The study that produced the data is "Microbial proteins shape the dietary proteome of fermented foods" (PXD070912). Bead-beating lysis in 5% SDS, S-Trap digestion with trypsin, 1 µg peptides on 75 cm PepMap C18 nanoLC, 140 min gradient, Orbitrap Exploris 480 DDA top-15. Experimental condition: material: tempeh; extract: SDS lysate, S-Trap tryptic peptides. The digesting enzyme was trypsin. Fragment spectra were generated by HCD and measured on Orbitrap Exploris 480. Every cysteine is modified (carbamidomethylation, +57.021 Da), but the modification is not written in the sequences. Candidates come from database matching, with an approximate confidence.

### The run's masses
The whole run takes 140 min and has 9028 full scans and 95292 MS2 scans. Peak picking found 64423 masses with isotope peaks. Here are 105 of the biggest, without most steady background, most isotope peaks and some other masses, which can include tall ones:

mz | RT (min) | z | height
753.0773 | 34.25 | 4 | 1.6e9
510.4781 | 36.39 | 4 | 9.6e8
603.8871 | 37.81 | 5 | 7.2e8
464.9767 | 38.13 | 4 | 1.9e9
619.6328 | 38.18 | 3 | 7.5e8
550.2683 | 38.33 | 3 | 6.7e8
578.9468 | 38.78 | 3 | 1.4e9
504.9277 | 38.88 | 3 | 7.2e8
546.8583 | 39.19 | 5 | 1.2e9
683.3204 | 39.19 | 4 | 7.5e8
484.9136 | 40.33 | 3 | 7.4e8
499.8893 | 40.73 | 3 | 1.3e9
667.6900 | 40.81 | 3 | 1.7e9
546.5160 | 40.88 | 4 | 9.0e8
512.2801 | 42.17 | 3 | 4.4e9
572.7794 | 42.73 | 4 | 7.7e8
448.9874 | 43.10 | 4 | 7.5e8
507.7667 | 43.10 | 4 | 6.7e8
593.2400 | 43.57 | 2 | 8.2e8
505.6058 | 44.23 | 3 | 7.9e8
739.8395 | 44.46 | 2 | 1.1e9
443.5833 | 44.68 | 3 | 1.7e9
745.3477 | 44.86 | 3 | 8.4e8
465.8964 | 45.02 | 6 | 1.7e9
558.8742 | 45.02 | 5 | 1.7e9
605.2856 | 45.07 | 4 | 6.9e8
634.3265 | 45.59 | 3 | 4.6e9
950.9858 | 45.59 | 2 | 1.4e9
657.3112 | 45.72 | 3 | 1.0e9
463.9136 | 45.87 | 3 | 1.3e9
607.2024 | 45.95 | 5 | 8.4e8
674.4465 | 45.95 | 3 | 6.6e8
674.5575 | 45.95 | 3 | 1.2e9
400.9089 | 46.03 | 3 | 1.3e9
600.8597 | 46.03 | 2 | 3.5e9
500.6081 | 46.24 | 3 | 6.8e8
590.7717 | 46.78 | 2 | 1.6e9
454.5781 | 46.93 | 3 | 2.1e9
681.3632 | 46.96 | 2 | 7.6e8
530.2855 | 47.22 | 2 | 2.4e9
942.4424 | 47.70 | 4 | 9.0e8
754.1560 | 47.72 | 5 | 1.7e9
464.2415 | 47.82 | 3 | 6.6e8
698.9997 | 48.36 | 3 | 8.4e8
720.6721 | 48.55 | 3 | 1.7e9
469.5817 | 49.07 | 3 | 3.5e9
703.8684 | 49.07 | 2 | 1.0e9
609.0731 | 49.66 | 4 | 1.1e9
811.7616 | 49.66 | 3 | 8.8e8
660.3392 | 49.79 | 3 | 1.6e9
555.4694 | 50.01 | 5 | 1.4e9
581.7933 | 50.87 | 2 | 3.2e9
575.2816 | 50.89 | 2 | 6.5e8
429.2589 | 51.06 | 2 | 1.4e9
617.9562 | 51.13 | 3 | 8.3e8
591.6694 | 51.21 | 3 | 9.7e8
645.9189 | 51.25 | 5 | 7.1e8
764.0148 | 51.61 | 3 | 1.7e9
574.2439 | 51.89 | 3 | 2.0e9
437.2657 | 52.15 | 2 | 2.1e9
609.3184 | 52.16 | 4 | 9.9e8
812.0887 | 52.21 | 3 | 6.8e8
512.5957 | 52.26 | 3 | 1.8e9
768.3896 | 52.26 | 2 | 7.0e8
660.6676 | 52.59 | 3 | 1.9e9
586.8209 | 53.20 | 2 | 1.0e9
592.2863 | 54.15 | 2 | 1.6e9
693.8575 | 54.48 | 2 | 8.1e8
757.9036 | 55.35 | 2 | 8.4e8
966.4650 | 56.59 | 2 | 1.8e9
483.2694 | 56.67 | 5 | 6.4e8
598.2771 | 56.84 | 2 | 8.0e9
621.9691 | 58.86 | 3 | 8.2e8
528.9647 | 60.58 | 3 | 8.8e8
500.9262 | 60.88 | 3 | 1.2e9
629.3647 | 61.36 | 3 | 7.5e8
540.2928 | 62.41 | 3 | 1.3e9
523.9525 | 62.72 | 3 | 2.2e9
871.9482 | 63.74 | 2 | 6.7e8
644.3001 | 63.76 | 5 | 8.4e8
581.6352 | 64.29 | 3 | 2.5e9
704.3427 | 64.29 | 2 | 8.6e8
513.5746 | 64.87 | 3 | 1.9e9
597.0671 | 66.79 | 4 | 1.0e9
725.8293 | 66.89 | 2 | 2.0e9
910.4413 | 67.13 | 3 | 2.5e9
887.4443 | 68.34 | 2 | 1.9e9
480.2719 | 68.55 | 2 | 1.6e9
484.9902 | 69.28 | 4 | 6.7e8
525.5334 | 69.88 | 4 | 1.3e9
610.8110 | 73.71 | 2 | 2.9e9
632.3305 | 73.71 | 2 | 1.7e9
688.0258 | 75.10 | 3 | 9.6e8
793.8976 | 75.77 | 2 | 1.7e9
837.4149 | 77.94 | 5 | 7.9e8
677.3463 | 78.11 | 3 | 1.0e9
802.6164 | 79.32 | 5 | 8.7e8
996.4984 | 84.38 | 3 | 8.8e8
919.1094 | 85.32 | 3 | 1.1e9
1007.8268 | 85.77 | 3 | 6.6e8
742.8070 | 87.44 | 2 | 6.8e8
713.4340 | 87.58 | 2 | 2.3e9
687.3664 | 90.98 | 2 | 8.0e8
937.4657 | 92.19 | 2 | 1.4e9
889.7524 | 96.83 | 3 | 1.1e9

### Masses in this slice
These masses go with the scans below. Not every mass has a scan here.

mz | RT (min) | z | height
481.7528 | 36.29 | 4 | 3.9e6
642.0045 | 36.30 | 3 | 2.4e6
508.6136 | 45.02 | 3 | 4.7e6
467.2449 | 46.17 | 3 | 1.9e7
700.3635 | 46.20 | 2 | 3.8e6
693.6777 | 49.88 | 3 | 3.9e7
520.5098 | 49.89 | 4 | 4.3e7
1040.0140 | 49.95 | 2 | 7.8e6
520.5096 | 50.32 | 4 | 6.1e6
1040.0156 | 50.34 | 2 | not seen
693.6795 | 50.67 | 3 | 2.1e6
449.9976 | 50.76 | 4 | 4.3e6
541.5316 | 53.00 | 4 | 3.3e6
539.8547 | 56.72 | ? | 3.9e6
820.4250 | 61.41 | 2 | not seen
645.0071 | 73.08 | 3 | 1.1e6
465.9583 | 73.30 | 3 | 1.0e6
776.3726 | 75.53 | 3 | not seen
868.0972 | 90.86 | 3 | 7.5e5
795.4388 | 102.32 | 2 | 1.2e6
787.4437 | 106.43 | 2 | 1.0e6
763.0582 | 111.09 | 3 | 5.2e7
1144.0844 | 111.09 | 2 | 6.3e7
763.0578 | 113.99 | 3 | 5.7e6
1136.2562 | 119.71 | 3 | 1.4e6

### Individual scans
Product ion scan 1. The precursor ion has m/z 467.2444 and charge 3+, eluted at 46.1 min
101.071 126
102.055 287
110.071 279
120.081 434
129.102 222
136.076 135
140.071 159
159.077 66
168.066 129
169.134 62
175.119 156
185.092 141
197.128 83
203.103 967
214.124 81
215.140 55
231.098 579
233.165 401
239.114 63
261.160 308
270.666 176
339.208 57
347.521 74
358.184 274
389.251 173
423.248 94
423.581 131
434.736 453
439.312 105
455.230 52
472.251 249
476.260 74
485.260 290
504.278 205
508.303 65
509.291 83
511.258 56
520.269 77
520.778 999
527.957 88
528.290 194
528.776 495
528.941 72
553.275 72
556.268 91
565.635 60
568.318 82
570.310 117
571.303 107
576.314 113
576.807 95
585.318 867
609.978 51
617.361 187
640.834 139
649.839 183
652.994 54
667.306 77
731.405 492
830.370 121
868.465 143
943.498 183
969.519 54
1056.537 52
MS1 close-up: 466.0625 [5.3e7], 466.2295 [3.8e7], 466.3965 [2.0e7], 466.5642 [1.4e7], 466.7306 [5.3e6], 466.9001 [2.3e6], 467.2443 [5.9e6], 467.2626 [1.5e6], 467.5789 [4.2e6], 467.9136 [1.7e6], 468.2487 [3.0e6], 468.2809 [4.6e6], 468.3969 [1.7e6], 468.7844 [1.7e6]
Peptide: TELSTHNIDTIR
Posterior probability: 99%
Identified fragments:
E immonium	102.055
H immonium	110.071
y1	175.119
internal-TI-18	197.128
a2	203.103
internal-TI	215.140
b2	231.098
internal-TH	239.114
y3	389.251
y7^2+	434.736
y8^2+	485.260
y4	504.278
y9^2+	528.776
y10-18^2+	576.314
y10-17^2+	576.807
y10^2+	585.318
y5	617.361
y11-18^2+	640.834
y11^2+	649.839
y6	731.405
y7	868.465
y8	969.519
y9	1056.537

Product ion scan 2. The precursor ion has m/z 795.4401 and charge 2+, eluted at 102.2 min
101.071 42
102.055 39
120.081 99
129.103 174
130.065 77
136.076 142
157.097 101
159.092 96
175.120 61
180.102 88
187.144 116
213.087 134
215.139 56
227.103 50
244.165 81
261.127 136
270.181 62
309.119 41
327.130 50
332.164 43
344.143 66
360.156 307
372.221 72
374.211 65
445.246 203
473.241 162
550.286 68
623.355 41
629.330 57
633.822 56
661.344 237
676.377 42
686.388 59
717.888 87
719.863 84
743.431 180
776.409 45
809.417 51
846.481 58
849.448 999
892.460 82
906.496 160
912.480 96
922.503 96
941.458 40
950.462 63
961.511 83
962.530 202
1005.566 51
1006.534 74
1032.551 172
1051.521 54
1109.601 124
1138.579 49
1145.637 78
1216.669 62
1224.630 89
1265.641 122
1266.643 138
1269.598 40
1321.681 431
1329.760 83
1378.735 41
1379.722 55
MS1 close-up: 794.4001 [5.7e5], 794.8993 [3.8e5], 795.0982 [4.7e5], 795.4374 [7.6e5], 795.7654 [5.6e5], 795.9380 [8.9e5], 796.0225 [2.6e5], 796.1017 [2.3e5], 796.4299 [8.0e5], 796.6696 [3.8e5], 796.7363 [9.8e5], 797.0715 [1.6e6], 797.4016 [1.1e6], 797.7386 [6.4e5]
Peptide: IM(+15.99)LAIADGLGSFPIR
Posterior probability: 99%
Identified fragments:
F immonium	120.081
y1	175.120
b2	261.127
b3	374.211
b4	445.246
y6	676.377
y8	846.481
y9	961.511
y10	1032.551
y11	1145.637
y12	1216.669
y13	1329.760

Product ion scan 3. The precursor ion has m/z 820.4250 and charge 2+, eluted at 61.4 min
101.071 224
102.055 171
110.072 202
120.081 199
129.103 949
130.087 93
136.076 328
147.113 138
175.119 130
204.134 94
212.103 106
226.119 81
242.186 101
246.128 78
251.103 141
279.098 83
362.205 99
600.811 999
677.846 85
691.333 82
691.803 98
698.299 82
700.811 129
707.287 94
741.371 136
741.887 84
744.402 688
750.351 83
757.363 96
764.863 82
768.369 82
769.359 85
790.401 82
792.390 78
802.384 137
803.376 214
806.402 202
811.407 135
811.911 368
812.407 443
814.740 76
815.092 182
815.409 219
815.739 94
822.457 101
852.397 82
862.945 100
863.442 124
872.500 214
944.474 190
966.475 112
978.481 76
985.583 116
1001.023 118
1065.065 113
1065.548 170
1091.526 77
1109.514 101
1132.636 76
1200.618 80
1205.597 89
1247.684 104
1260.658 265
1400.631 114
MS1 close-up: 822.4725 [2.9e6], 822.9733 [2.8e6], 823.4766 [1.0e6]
Peptide: GTAYDFLKPQTVGSR
Posterior probability: 90%
Identified fragments:
Q immonium	101.071
F immonium	120.081
Y immonium	136.076
y1	175.119
b3-18	212.103
y7	744.402
b7-18	750.351
b7	768.369
p-17^2+	811.911
p-17^2+ isotope	812.407
y8	872.500
y9	985.583
y10	1132.636
b11-17	1205.597
y11	1247.684

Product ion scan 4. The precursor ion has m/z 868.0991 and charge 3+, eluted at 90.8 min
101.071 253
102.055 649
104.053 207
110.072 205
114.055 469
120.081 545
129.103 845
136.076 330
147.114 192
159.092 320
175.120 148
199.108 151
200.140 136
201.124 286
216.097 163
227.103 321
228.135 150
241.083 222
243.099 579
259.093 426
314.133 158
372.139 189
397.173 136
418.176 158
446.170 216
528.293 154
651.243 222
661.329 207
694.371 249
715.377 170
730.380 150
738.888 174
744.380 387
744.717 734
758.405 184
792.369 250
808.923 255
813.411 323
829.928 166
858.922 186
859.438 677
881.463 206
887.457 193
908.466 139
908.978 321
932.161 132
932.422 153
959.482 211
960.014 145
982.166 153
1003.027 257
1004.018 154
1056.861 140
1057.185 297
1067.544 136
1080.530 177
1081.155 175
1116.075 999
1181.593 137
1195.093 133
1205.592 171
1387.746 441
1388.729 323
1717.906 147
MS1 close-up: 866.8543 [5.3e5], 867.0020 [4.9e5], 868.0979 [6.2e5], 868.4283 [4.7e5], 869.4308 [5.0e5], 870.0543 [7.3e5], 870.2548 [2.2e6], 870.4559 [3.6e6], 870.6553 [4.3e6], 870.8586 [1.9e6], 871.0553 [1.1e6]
Peptide: (+42.01)-AEEPESTVTTGAPDESLLDKITEK
Posterior probability: 90%
Identified fragments:
E immonium	102.055
b1	114.055
y1-18	129.103
y1	147.114
b2	243.099
internal-PES	314.133
b3	372.139
y12^2+	694.371
y21^3+	744.380
y21^3+ isotope	744.717
y14^2+	758.405
y15^2+	808.923
y16^2+	859.438
y17^2+	908.978
y19^2+	1003.027
y20^2+	1067.544
y21^2+	1116.075
y12	1387.746
y16	1717.906

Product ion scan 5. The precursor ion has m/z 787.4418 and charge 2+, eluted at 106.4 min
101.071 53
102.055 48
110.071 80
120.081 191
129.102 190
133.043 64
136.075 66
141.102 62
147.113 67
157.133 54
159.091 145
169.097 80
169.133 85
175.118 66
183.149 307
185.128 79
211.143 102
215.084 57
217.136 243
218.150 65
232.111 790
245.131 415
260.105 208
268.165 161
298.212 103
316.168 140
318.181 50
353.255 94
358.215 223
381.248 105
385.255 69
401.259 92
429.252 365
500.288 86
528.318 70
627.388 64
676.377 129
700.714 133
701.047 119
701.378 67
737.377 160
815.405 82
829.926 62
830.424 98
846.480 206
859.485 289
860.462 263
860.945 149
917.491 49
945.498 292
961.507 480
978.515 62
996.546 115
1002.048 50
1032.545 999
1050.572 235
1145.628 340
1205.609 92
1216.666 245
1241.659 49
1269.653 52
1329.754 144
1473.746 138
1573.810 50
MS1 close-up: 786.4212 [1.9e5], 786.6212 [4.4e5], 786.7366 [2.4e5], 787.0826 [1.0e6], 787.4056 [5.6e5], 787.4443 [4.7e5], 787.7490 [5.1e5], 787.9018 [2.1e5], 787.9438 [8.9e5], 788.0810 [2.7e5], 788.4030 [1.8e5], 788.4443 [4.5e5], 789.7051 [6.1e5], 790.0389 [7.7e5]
Compared with scan 2, this peptide measures about 16.00 Da lighter. Recurring here: that scan's y1, y6, y8, y9, y10, y11, y12 and y13. Moved by the same mass: that scan's b2 to 245.131, b3 to 358.215, b4 to 429.252.
Peptide: IMLAIADGLGSFPIR
Posterior probability: 99%
Identified fragments:
F immonium	120.081
y1	175.118
a2	217.136
b2	245.131
internal-LAI	298.212
internal-MLA	316.168
b3	358.215
y3	385.255
a4	401.259
b4	429.252
y6	676.377
y8	846.480
y9	961.507
y10	1032.545
y11	1145.628
y12	1216.666
y13	1329.754
Looks chimeric with: CVPIGLFVGFCIHPTGLSSVAK, 3+, precursor 787.08. Ions: y1 147.113, y2 218.150, b2 260.105, y9 859.485, y10 996.546, y12 1269.653, y14 1473.746

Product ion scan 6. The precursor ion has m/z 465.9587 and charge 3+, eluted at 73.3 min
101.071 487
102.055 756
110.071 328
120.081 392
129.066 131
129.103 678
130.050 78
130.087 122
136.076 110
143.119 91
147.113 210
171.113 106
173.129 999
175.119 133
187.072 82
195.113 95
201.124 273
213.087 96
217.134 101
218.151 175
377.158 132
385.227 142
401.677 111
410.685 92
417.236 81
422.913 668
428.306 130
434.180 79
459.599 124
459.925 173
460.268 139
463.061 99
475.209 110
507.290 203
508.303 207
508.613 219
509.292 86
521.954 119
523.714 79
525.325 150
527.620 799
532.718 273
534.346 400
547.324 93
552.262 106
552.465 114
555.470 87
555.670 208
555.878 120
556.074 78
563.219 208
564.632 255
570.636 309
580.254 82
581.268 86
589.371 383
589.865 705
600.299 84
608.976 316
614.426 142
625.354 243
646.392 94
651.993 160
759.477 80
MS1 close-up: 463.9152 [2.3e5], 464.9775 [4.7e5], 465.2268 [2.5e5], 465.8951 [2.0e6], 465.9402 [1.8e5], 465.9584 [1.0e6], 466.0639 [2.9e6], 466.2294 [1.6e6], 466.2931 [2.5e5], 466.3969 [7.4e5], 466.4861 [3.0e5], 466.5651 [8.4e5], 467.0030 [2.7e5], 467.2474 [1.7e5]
Peptide: SLQPDLKAVLLAK
Posterior probability: 85%
Identified fragments:
Q immonium	101.071
y1-18	129.103
y1-17	130.087
y1	147.113
a2	173.129
b2	201.124
y2	218.151
y8^2+	428.306
y10^2+	534.346
y11-18^2+	589.371
b11^2+	589.865
y6	614.426

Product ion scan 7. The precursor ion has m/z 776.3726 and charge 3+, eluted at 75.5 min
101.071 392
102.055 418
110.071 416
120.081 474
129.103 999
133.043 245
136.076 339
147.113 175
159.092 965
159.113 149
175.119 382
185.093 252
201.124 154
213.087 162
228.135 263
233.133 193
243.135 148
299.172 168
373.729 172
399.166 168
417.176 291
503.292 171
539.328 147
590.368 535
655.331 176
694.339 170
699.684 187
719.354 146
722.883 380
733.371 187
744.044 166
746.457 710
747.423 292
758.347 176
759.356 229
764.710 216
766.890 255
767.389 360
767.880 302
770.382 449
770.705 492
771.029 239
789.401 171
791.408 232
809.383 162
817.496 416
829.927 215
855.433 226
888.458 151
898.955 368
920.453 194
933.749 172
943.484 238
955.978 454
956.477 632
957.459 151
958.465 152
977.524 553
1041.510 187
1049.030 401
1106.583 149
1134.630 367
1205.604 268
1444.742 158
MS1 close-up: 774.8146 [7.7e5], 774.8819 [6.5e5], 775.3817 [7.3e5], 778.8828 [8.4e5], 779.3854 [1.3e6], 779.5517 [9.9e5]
Peptide: ETWNSQHPELQCAGVTVSKR
Posterior probability: 90%
Identified fragments:
Q immonium	101.071
a1	102.055
H immonium	110.071
C(cam) immonium	133.043
W immonium	159.092
y1	175.119
internal-VT	201.124
b2-18	213.087
internal-AGV	228.135
internal-EL	243.135
y7^2+	373.729
b3-18	399.166
b3	417.176
y5	590.368
y18^3+	699.684
y13^2+	722.883
y7	746.457
p-18^3+	770.382
p-17^3+	770.705
y14^2+	791.408
y8	817.496
y15^2+	855.433
y16^2+	898.955
y17^2+	955.978
y17^2+ isotope	956.477
y9	977.524
y18^2+	1049.030
y13	1444.742

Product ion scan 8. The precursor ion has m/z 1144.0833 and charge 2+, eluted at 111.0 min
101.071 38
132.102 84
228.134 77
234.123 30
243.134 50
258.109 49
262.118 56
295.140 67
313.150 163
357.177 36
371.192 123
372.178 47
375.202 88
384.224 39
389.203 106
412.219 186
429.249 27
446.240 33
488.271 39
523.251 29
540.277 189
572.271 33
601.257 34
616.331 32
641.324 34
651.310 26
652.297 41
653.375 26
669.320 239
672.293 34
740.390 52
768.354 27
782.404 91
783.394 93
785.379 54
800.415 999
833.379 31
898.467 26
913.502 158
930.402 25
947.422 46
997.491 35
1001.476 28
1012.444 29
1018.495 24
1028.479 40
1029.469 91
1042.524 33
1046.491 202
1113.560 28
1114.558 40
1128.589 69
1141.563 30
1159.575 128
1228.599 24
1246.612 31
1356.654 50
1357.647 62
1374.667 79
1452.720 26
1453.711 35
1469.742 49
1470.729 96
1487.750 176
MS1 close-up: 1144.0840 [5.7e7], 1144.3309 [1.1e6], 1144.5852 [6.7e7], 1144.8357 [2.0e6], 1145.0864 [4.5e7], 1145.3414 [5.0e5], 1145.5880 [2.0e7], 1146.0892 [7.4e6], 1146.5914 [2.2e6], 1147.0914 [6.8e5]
Peptide: NFLAGSQDNVISQIPSQVQEL
Posterior probability: 99%
Identified fragments:
Q immonium	101.071
y1	132.102
internal-QV	228.134
a2	234.123
y2-18	243.134
internal-QE	258.109
b2	262.118
internal-PSQ-18	295.140
internal-PSQ	313.150
internal-VQE	357.177
y3-18	371.192
y3-17	372.178
b3	375.202
y3	389.203
internal-PSQV	412.219
b4	446.240
y4	488.271
internal-PSQVQ	540.277
y5	616.331
internal-PSQVQE	669.320
y7-18	782.404
y7-17	783.394
y7	800.415
b8	833.379
y8	913.502
b9-17	930.402
b9	947.422
a10	1018.495
b10-18	1028.479
b10-17	1029.469
b10	1046.491
y10	1128.589
b11-18	1141.563
b11	1159.575
b12-18	1228.599
b12	1246.612
b13-18	1356.654
b13-17	1357.647
b13	1374.667
b14-18	1469.742
b14-17	1470.729
b14	1487.750

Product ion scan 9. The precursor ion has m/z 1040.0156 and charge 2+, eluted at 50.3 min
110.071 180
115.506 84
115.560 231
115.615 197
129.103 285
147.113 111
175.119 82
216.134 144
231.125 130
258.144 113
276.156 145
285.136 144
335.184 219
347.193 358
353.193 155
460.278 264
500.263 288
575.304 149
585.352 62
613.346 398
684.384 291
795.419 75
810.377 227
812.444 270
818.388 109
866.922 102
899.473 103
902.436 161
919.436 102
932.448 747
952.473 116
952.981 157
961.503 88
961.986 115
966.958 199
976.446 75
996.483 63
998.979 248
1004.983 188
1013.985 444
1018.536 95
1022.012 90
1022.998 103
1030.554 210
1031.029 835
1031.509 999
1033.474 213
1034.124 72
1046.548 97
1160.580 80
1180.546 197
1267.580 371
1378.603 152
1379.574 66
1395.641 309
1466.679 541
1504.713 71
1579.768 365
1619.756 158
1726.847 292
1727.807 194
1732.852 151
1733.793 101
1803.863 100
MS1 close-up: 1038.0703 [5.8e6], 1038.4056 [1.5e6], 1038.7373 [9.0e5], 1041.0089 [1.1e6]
Peptide: SKHFLAQSFNTNEDIAEK
Posterior probability: 99%
Identified fragments:
H immonium	110.071
y1-18	129.103
y1	147.113
b2	216.134
y2-18	258.144
y2	276.156
internal-HF	285.136
b3-18	335.184
y3	347.193
b3	353.193
y4	460.278
b4	500.263
y5	575.304
a5	585.352
b5	613.346
b6	684.384
b7-17	795.419
b14^2+	810.377
b7	812.444
y7	818.388
b15^2+	866.922
b8	899.473
b16^2+	902.436
y8	919.436
y16^2+	932.448
b17^2+	966.958
y17^2+	996.483
p-17^2+	1031.509
y9	1033.474
b9	1046.548
b10	1160.580
y10	1180.546
y11	1267.580
y12-17	1378.603
y12	1395.641
y13	1466.679
b13	1504.713
y14	1579.768
b14	1619.756
y15	1726.847
b16	1803.863

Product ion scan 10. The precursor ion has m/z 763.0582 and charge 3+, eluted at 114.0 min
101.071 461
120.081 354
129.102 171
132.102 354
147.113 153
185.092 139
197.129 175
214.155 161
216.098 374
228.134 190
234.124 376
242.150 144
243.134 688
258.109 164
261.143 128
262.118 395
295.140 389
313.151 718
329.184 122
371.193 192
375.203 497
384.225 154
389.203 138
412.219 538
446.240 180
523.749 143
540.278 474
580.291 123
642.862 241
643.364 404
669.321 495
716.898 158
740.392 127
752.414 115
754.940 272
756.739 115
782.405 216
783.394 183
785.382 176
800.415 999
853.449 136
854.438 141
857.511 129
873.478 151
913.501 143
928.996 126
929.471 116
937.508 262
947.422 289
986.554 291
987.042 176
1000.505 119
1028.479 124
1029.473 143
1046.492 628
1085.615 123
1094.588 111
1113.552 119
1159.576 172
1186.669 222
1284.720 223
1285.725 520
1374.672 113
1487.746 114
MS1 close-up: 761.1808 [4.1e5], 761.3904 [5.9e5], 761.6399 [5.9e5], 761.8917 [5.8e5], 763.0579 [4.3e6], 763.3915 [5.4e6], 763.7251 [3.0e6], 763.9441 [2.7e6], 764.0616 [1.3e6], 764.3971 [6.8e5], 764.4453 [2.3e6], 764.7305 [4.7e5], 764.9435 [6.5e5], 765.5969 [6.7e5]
The same neutral mass as scan 8, in a different charge state, but 3 min later. The peaks in common include that scan's b10, b11, b13, b14, y1, y3, y7 and y8.
Peptide: NFLAGSQDNVISQIPSQVQEL
Posterior probability: 99%
Identified fragments:
Q immonium	101.071
F immonium	120.081
y1	132.102
internal-AGS	216.098
a2	234.124
internal-LAG	242.150
y2-18	243.134
y2	261.143
b2	262.118
internal-PSQ-18	295.140
internal-PSQ	313.151
internal-ISQ	329.184
y3-18	371.193
b3	375.203
y3	389.203
internal-PSQV	412.219
b4	446.240
internal-PSQVQ	540.278
internal-PSQVQE	669.321
y7-18	782.405
y7-17	783.394
y7	800.415
y8	913.501
b9	947.422
b10-18	1028.479
b10-17	1029.473
b10	1046.492
b11	1159.576
b13	1374.672
b14	1487.746

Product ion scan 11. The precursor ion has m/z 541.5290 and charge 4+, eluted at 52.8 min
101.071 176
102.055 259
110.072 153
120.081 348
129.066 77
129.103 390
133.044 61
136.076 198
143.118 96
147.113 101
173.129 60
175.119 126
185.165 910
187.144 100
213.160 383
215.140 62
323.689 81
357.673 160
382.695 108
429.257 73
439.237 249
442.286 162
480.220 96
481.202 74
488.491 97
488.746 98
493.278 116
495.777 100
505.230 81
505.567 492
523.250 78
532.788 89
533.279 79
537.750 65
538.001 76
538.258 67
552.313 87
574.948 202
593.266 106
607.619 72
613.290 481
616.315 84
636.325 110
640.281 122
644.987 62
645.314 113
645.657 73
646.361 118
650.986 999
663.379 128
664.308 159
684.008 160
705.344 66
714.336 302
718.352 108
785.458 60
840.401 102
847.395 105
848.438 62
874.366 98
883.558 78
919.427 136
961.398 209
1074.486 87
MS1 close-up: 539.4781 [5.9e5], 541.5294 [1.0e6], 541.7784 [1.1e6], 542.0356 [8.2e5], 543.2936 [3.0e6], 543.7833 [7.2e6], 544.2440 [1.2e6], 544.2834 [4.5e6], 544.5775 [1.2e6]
Peptide: LVIDGRGHLQISCPHMSSR
Posterior probability: 99%
Identified fragments:
Q immonium	101.071
H immonium	110.072
C(cam) immonium	133.044
y1	175.119
a2	185.165
b2	213.160
y6^2+	357.673
y4	480.220
y8^2+	481.202
y17^4+	488.491
y17^4+ isotope	488.746
y9^2+	537.750
y15^3+	574.948
y10-17^2+	593.266
y16^3+	613.290
y17^3+	650.986
y18^3+	684.008
y6	714.336
y7	874.366
y16^2+	919.427
y8	961.398
y9	1074.486

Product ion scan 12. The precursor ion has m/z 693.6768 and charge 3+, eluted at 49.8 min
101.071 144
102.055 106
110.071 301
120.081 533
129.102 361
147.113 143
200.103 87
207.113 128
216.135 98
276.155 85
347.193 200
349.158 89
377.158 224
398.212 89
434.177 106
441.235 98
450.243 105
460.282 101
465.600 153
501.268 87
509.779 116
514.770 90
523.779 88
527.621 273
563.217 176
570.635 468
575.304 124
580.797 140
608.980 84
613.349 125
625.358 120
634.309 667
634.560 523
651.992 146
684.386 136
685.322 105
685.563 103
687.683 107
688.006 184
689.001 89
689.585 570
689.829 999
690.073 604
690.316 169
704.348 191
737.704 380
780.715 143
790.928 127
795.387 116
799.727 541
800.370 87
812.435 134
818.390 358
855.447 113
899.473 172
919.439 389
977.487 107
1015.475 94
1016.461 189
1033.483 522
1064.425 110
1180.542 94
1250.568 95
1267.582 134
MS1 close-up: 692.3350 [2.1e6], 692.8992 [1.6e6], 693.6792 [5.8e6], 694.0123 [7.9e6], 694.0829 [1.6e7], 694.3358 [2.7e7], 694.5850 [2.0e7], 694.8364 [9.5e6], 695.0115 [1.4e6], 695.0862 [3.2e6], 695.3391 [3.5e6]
The same neutral mass as scan 9, at another charge. Recurring here: that scan's y3, y4, y5, y7, y8, y9, y10 and y11.
Peptide: SKHFLAQSFNTNEDIAEK
Posterior probability: 99%
Identified fragments:
Q immonium	101.071
E immonium	102.055
H immonium	110.071
F immonium	120.081
y1-18	129.102
y1	147.113
b2	216.135
y2	276.155
y3	347.193
b7-17^2+	398.212
b8-18^2+	441.235
b8^2+	450.243
y4	460.282
b9-18^2+	514.770
b9^2+	523.779
y5	575.304
b10^2+	580.797
b5	613.349
b6	684.386
p-17^3+	688.006
y6	704.348
b7	812.435
y7	818.390
b8	899.473
y8	919.439
y9-18	1015.475
y9-17	1016.461
y9	1033.483
y10	1180.542
y11-17	1250.568
y11	1267.582

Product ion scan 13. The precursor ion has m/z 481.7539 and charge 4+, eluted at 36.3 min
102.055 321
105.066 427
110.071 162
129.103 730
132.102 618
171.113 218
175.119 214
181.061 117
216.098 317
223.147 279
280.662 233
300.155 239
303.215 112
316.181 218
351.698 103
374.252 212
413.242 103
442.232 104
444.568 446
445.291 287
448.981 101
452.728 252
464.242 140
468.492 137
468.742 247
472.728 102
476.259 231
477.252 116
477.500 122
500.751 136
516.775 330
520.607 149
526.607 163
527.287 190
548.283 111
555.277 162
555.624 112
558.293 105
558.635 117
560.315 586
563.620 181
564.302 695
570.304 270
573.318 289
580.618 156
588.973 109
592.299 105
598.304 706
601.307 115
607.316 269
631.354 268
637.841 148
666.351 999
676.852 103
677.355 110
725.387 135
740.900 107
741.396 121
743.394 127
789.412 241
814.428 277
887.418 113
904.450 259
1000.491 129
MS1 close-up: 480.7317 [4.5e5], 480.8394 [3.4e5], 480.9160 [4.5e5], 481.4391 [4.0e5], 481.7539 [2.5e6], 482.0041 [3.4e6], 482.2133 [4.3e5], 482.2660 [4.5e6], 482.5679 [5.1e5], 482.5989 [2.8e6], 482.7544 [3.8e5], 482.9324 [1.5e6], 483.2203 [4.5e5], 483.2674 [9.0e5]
Peptide: SQEVKEKLGGQHRDAEL
Posterior probability: 90%
Identified fragments:
E immonium	102.055
H immonium	110.071
y1	132.102
b2	216.098
p-18^4+	477.252
p-17^4+	477.500
y14^3+	527.287
y10^2+	548.283
b5-17	555.277
y15^3+	570.304
b16^3+	598.304
y12^2+	676.852
y12^2+ isotope	677.355
y13^2+	740.900
y13^2+ isotope	741.396
Looks chimeric with: LGELKDSAADAAKR, 3+, precursor 482.26. Ions: b2 171.113, y1 175.119, b3 300.155, y2 303.215, y3 374.252, b4 413.242, y4 445.291, y5 560.315, y6 631.354, b7 743.394, b8 814.428, y9 904.450, b10 1000.491

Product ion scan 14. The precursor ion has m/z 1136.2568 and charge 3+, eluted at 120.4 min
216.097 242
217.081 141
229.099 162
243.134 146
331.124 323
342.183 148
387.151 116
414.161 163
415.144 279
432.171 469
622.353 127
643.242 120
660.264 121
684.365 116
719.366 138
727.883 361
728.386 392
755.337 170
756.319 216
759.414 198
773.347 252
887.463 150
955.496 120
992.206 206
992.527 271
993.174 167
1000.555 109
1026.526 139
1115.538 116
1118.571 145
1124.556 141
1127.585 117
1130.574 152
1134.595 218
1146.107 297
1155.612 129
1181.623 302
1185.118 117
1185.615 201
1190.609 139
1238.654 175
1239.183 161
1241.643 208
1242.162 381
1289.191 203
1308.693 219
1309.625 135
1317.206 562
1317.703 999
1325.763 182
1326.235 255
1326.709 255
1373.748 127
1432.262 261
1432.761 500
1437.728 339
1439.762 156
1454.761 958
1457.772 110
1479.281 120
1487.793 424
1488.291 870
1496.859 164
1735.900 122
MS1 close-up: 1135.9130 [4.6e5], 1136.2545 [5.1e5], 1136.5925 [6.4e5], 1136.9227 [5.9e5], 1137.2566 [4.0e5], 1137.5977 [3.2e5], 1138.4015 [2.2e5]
Peptide: no reliable match

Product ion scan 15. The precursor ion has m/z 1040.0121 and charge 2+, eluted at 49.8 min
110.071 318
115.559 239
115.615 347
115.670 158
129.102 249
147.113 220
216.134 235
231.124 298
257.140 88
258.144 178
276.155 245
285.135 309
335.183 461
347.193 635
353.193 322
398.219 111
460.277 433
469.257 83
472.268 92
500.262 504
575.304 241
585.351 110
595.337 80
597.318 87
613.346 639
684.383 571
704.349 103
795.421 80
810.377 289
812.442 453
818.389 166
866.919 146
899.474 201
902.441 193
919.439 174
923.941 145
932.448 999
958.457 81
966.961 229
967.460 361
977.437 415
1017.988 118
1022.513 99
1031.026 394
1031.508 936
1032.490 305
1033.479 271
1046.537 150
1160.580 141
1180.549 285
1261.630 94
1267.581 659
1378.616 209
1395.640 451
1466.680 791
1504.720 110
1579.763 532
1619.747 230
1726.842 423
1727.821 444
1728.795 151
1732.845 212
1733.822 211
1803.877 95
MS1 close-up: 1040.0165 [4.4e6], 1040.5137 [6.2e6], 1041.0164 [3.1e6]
Same neutral mass as scan 12, in a different charge state and at about the same time. Shared peaks include scan 12's y4, y5, y6, y7, y8, y9, y10 and y11.
Peptide: SKHFLAQSFNTNEDIAEK
Posterior probability: 99%
Identified fragments:
H immonium	110.071
y1-18	129.102
y1	147.113
b2	216.134
internal-HF-28	257.140
y2-18	258.144
y2	276.155
internal-HF	285.135
b3-18	335.183
y3	347.193
b3	353.193
internal-HFL	398.219
y4	460.277
internal-HFLA	469.257
a4	472.268
b4	500.262
y5	575.304
a5	585.351
b5-18	595.337
b5	613.346
b6	684.383
y6	704.349
b7-17	795.421
b14^2+	810.377
b7	812.442
y7	818.389
b15^2+	866.919
b8	899.474
b16^2+	902.441
y8	919.439
y16-17^2+	923.941
y16^2+	932.448
b17^2+	966.961
b17^2+ isotope	967.460
y9	1033.479
b9	1046.537
b10	1160.580
y10	1180.549
b11	1261.630
y11	1267.581
y12-17	1378.616
y12	1395.640
y13	1466.680
b13	1504.720
y14	1579.763
b14	1619.747
y15	1726.842
b15	1732.845
b16	1803.877

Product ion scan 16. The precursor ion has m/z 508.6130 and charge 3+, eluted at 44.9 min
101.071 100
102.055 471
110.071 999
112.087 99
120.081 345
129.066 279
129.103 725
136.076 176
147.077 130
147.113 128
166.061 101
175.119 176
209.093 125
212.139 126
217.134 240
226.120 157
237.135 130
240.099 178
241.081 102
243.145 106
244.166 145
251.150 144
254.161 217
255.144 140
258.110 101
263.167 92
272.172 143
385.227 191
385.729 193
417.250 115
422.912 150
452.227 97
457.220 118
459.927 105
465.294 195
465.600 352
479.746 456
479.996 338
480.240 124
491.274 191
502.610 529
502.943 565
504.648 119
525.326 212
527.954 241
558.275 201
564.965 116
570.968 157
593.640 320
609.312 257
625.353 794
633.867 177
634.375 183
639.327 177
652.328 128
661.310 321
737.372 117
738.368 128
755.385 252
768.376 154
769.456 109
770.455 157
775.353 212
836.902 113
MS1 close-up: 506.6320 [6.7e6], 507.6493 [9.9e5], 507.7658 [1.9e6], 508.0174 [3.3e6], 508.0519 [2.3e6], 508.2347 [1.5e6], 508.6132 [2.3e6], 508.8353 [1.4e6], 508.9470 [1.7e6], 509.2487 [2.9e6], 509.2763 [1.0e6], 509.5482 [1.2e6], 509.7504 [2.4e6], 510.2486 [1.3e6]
Peptide: EQPRPFPFPRPR
Posterior probability: 70%
Identified fragments:
Q immonium	101.071
a1	102.055
R-17 immonium	112.087
F immonium	120.081
y1	175.119
b2-18	240.099
b2-17	241.081
y2-18	254.161
y2-17	255.144
b2	258.110
y4^2+	263.167
y2	272.172
y6^2+	385.227
y10^3+	422.912
y11^3+	465.600
p-18^3+	502.610
p-17^3+	502.943
y4	525.326
y10-17^2+	625.353
y10^2+	633.867
b6-18	737.372
b6	755.385
y6	769.456

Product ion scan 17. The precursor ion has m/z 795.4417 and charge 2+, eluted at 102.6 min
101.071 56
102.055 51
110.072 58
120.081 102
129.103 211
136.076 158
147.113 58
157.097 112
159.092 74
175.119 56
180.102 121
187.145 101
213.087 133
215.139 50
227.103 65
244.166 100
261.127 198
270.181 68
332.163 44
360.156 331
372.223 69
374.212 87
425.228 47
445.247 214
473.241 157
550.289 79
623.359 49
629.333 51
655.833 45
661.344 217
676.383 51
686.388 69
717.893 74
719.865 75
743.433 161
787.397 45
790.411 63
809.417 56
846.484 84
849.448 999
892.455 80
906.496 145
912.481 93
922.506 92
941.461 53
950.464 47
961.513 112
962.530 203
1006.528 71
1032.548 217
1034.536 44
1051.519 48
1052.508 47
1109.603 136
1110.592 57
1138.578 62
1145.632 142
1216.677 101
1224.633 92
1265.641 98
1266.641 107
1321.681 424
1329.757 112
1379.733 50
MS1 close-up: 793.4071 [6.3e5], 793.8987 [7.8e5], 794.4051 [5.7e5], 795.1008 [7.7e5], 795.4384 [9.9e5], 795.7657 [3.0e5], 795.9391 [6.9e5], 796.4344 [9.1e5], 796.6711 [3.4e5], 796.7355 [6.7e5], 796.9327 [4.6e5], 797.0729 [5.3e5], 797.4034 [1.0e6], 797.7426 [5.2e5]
The same precursor as scan 2 and at about the same time. The peaks in common include scan 2's y1, y6, y8, y9, y10, y11, y12 and y13.
Peptide: IM(+15.99)LAIADGLGSFPIR
Posterior probability: 99%
Identified fragments:
F immonium	120.081
y1	175.119
b2	261.127
b3	374.212
b4	445.247
y6	676.383
y8	846.484
y9	961.513
y10	1032.548
y11	1145.632
y12	1216.677
y13	1329.757

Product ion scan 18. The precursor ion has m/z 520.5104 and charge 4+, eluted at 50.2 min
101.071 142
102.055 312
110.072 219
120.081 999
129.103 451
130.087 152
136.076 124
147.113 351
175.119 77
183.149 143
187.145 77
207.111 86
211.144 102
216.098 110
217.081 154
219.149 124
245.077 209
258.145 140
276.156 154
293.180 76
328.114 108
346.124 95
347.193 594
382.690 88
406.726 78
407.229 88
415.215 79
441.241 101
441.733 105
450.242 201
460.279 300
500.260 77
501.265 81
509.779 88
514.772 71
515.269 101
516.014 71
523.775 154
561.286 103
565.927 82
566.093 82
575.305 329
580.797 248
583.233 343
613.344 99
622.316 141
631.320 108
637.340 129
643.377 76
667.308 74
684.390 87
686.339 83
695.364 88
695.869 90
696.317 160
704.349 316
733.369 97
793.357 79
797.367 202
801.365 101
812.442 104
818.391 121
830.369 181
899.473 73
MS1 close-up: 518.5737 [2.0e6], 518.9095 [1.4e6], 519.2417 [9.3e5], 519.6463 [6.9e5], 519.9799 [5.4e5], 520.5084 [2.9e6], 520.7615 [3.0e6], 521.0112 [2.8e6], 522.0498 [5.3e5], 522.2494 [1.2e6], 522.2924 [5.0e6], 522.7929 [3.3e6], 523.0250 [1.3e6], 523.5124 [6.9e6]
Same neutral mass as scan 15, at another charge and at about the same time. Shared peaks include scan 15's b8, y1, y2, y3, y4, y5, y6 and y7.
Peptide: SKHFLAQSFNTNEDIAEK
Posterior probability: 99%
Identified fragments:
Q immonium	101.071
E immonium	102.055
H immonium	110.072
F immonium	120.081
y1-18	129.103
y1-17	130.087
y1	147.113
internal-QS	216.098
internal-ED-28	217.081
internal-ED	245.077
y2-18	258.145
y2	276.156
y3	347.193
b7^2+	406.726
b8^2+	450.242
y4	460.279
b4	500.260
b9-18^2+	514.772
b9^2+	523.775
y5	575.305
b10^2+	580.797
b5	613.344
b11-18^2+	622.316
b11^2+	631.320
b6	684.390
y6-18	686.339
y6	704.349
y7-17	801.365
b7	812.442
y7	818.391
b8	899.473

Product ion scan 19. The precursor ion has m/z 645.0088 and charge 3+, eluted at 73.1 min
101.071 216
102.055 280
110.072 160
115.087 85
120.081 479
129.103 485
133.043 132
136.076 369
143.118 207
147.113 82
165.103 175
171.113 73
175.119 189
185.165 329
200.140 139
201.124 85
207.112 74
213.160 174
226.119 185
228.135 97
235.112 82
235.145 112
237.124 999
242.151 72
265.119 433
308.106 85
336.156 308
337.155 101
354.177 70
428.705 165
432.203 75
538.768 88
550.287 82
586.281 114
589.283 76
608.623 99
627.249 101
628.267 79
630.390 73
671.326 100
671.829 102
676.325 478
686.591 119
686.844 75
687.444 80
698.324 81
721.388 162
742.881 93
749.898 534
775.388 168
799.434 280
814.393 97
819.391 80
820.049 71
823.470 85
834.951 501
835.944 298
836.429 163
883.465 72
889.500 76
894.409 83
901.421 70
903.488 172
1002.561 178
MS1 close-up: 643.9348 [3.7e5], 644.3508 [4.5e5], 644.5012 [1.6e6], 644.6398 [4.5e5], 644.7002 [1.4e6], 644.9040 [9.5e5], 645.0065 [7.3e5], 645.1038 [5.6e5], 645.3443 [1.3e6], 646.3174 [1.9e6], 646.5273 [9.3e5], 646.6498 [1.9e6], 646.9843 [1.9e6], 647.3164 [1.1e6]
Peptide: TYAVGPNEVVKVPFPCR
Posterior probability: 99%
Identified fragments:
E immonium	102.055
F immonium	120.081
C(cam) immonium	133.043
Y immonium	136.076
internal-AV-28	143.118
internal-AV	171.113
y1	175.119
internal-AVG	228.135
a2	237.124
b2	265.119
b3	336.156
y3	432.203
y5	676.325
y12^2+	721.388
y13^2+	749.898
y6	775.388
y14^2+	799.434
y15^2+	834.951
y7	903.488
y8	1002.561

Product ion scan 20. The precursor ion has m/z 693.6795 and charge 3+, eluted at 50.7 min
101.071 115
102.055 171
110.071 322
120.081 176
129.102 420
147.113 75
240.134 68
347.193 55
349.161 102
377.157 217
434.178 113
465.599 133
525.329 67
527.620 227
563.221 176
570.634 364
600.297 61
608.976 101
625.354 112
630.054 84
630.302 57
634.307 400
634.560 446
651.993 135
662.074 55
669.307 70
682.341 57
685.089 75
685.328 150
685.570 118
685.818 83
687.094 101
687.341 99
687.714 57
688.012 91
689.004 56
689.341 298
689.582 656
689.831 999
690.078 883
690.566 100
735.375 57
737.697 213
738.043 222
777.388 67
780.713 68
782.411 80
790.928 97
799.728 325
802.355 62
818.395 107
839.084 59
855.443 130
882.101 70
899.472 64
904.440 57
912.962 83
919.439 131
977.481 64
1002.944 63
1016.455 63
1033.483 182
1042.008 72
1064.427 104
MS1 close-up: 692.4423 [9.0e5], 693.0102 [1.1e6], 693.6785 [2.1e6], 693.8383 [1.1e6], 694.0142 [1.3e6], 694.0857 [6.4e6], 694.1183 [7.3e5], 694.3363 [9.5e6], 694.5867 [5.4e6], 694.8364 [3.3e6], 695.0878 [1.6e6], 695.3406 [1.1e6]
The same neutral mass as scan 9, in a different charge state and at about the same time. Recurring here: scan 9's b8, y1, y3, y7, y8 and y9.
Peptide: SKHFLAQSFNTNEDIAEK
Posterior probability: 90%
Identified fragments:
Q immonium	101.071
E immonium	102.055
H immonium	110.071
F immonium	120.081
y1-18	129.102
y1	147.113
y3	347.193
y7	818.395
b8	899.472
y8	919.439
y9-17	1016.455
y9	1033.483

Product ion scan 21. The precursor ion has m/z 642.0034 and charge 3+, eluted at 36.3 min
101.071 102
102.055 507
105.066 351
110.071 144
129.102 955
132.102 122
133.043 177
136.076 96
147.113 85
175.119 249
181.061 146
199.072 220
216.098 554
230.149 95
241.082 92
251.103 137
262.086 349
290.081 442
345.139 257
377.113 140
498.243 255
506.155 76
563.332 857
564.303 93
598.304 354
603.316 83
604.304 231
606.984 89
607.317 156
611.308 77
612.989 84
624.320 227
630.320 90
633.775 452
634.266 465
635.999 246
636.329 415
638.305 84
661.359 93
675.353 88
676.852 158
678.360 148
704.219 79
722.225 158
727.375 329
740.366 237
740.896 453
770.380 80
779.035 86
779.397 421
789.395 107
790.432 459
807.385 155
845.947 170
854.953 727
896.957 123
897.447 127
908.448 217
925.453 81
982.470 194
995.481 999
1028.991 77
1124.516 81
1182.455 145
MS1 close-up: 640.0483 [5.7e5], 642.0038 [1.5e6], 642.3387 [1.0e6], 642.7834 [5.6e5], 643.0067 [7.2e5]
The same neutral mass as scan 13, at another charge and at about the same time. The peaks in common include scan 13's b2, y1, y12^2+ and y13^2+.
Peptide: SQEVKEKLGGQHRDAEL
Posterior probability: 99%
Identified fragments:
Q immonium	101.071
E immonium	102.055
H immonium	110.071
y1	132.102
b2-17	199.072
b2	216.098
b3	345.139
y5	603.316
y16^3+	612.989
p-18^3+	635.999
p-17^3+	636.329
b12^2+	661.359
y12^2+	676.852
y6	740.366
y13^2+	740.896
y14^2+	790.432
y15-18^2+	845.947
y15^2+	854.953
b16^2+	896.957
y8	925.453
y9	982.470

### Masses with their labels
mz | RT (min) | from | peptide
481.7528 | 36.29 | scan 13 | SQEVKEKLGGQHRDAEL
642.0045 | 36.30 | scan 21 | SQEVKEKLGGQHRDAEL
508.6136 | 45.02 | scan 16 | EQPRPFPFPRPR (uncertain)
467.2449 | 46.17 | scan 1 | TELSTHNIDTIR
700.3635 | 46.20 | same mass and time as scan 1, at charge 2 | TELSTHNIDTIR
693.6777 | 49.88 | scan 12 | SKHFLAQSFNTNEDIAEK
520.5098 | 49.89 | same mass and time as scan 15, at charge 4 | SKHFLAQSFNTNEDIAEK
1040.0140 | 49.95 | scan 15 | SKHFLAQSFNTNEDIAEK
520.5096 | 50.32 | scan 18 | SKHFLAQSFNTNEDIAEK
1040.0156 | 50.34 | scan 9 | SKHFLAQSFNTNEDIAEK
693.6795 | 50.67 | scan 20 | SKHFLAQSFNTNEDIAEK
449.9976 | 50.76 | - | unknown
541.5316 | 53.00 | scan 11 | LVIDGRGHLQISCPHMSSR
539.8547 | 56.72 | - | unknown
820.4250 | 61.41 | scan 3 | GTAYDFLKPQTVGSR
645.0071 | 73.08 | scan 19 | TYAVGPNEVVKVPFPCR
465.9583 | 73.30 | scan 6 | SLQPDLKAVLLAK
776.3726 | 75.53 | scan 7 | ETWNSQHPELQCAGVTVSKR
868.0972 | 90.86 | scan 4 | (+42.01)-AEEPESTVTTGAPDESLLDKITEK
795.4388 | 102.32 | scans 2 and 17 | IM(+15.99)LAIADGLGSFPIR
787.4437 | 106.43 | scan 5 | IMLAIADGLGSFPIR
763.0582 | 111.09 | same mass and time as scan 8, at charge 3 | NFLAGSQDNVISQIPSQVQEL
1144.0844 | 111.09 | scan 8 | NFLAGSQDNVISQIPSQVQEL
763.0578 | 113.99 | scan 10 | NFLAGSQDNVISQIPSQVQEL
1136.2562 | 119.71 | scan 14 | unknown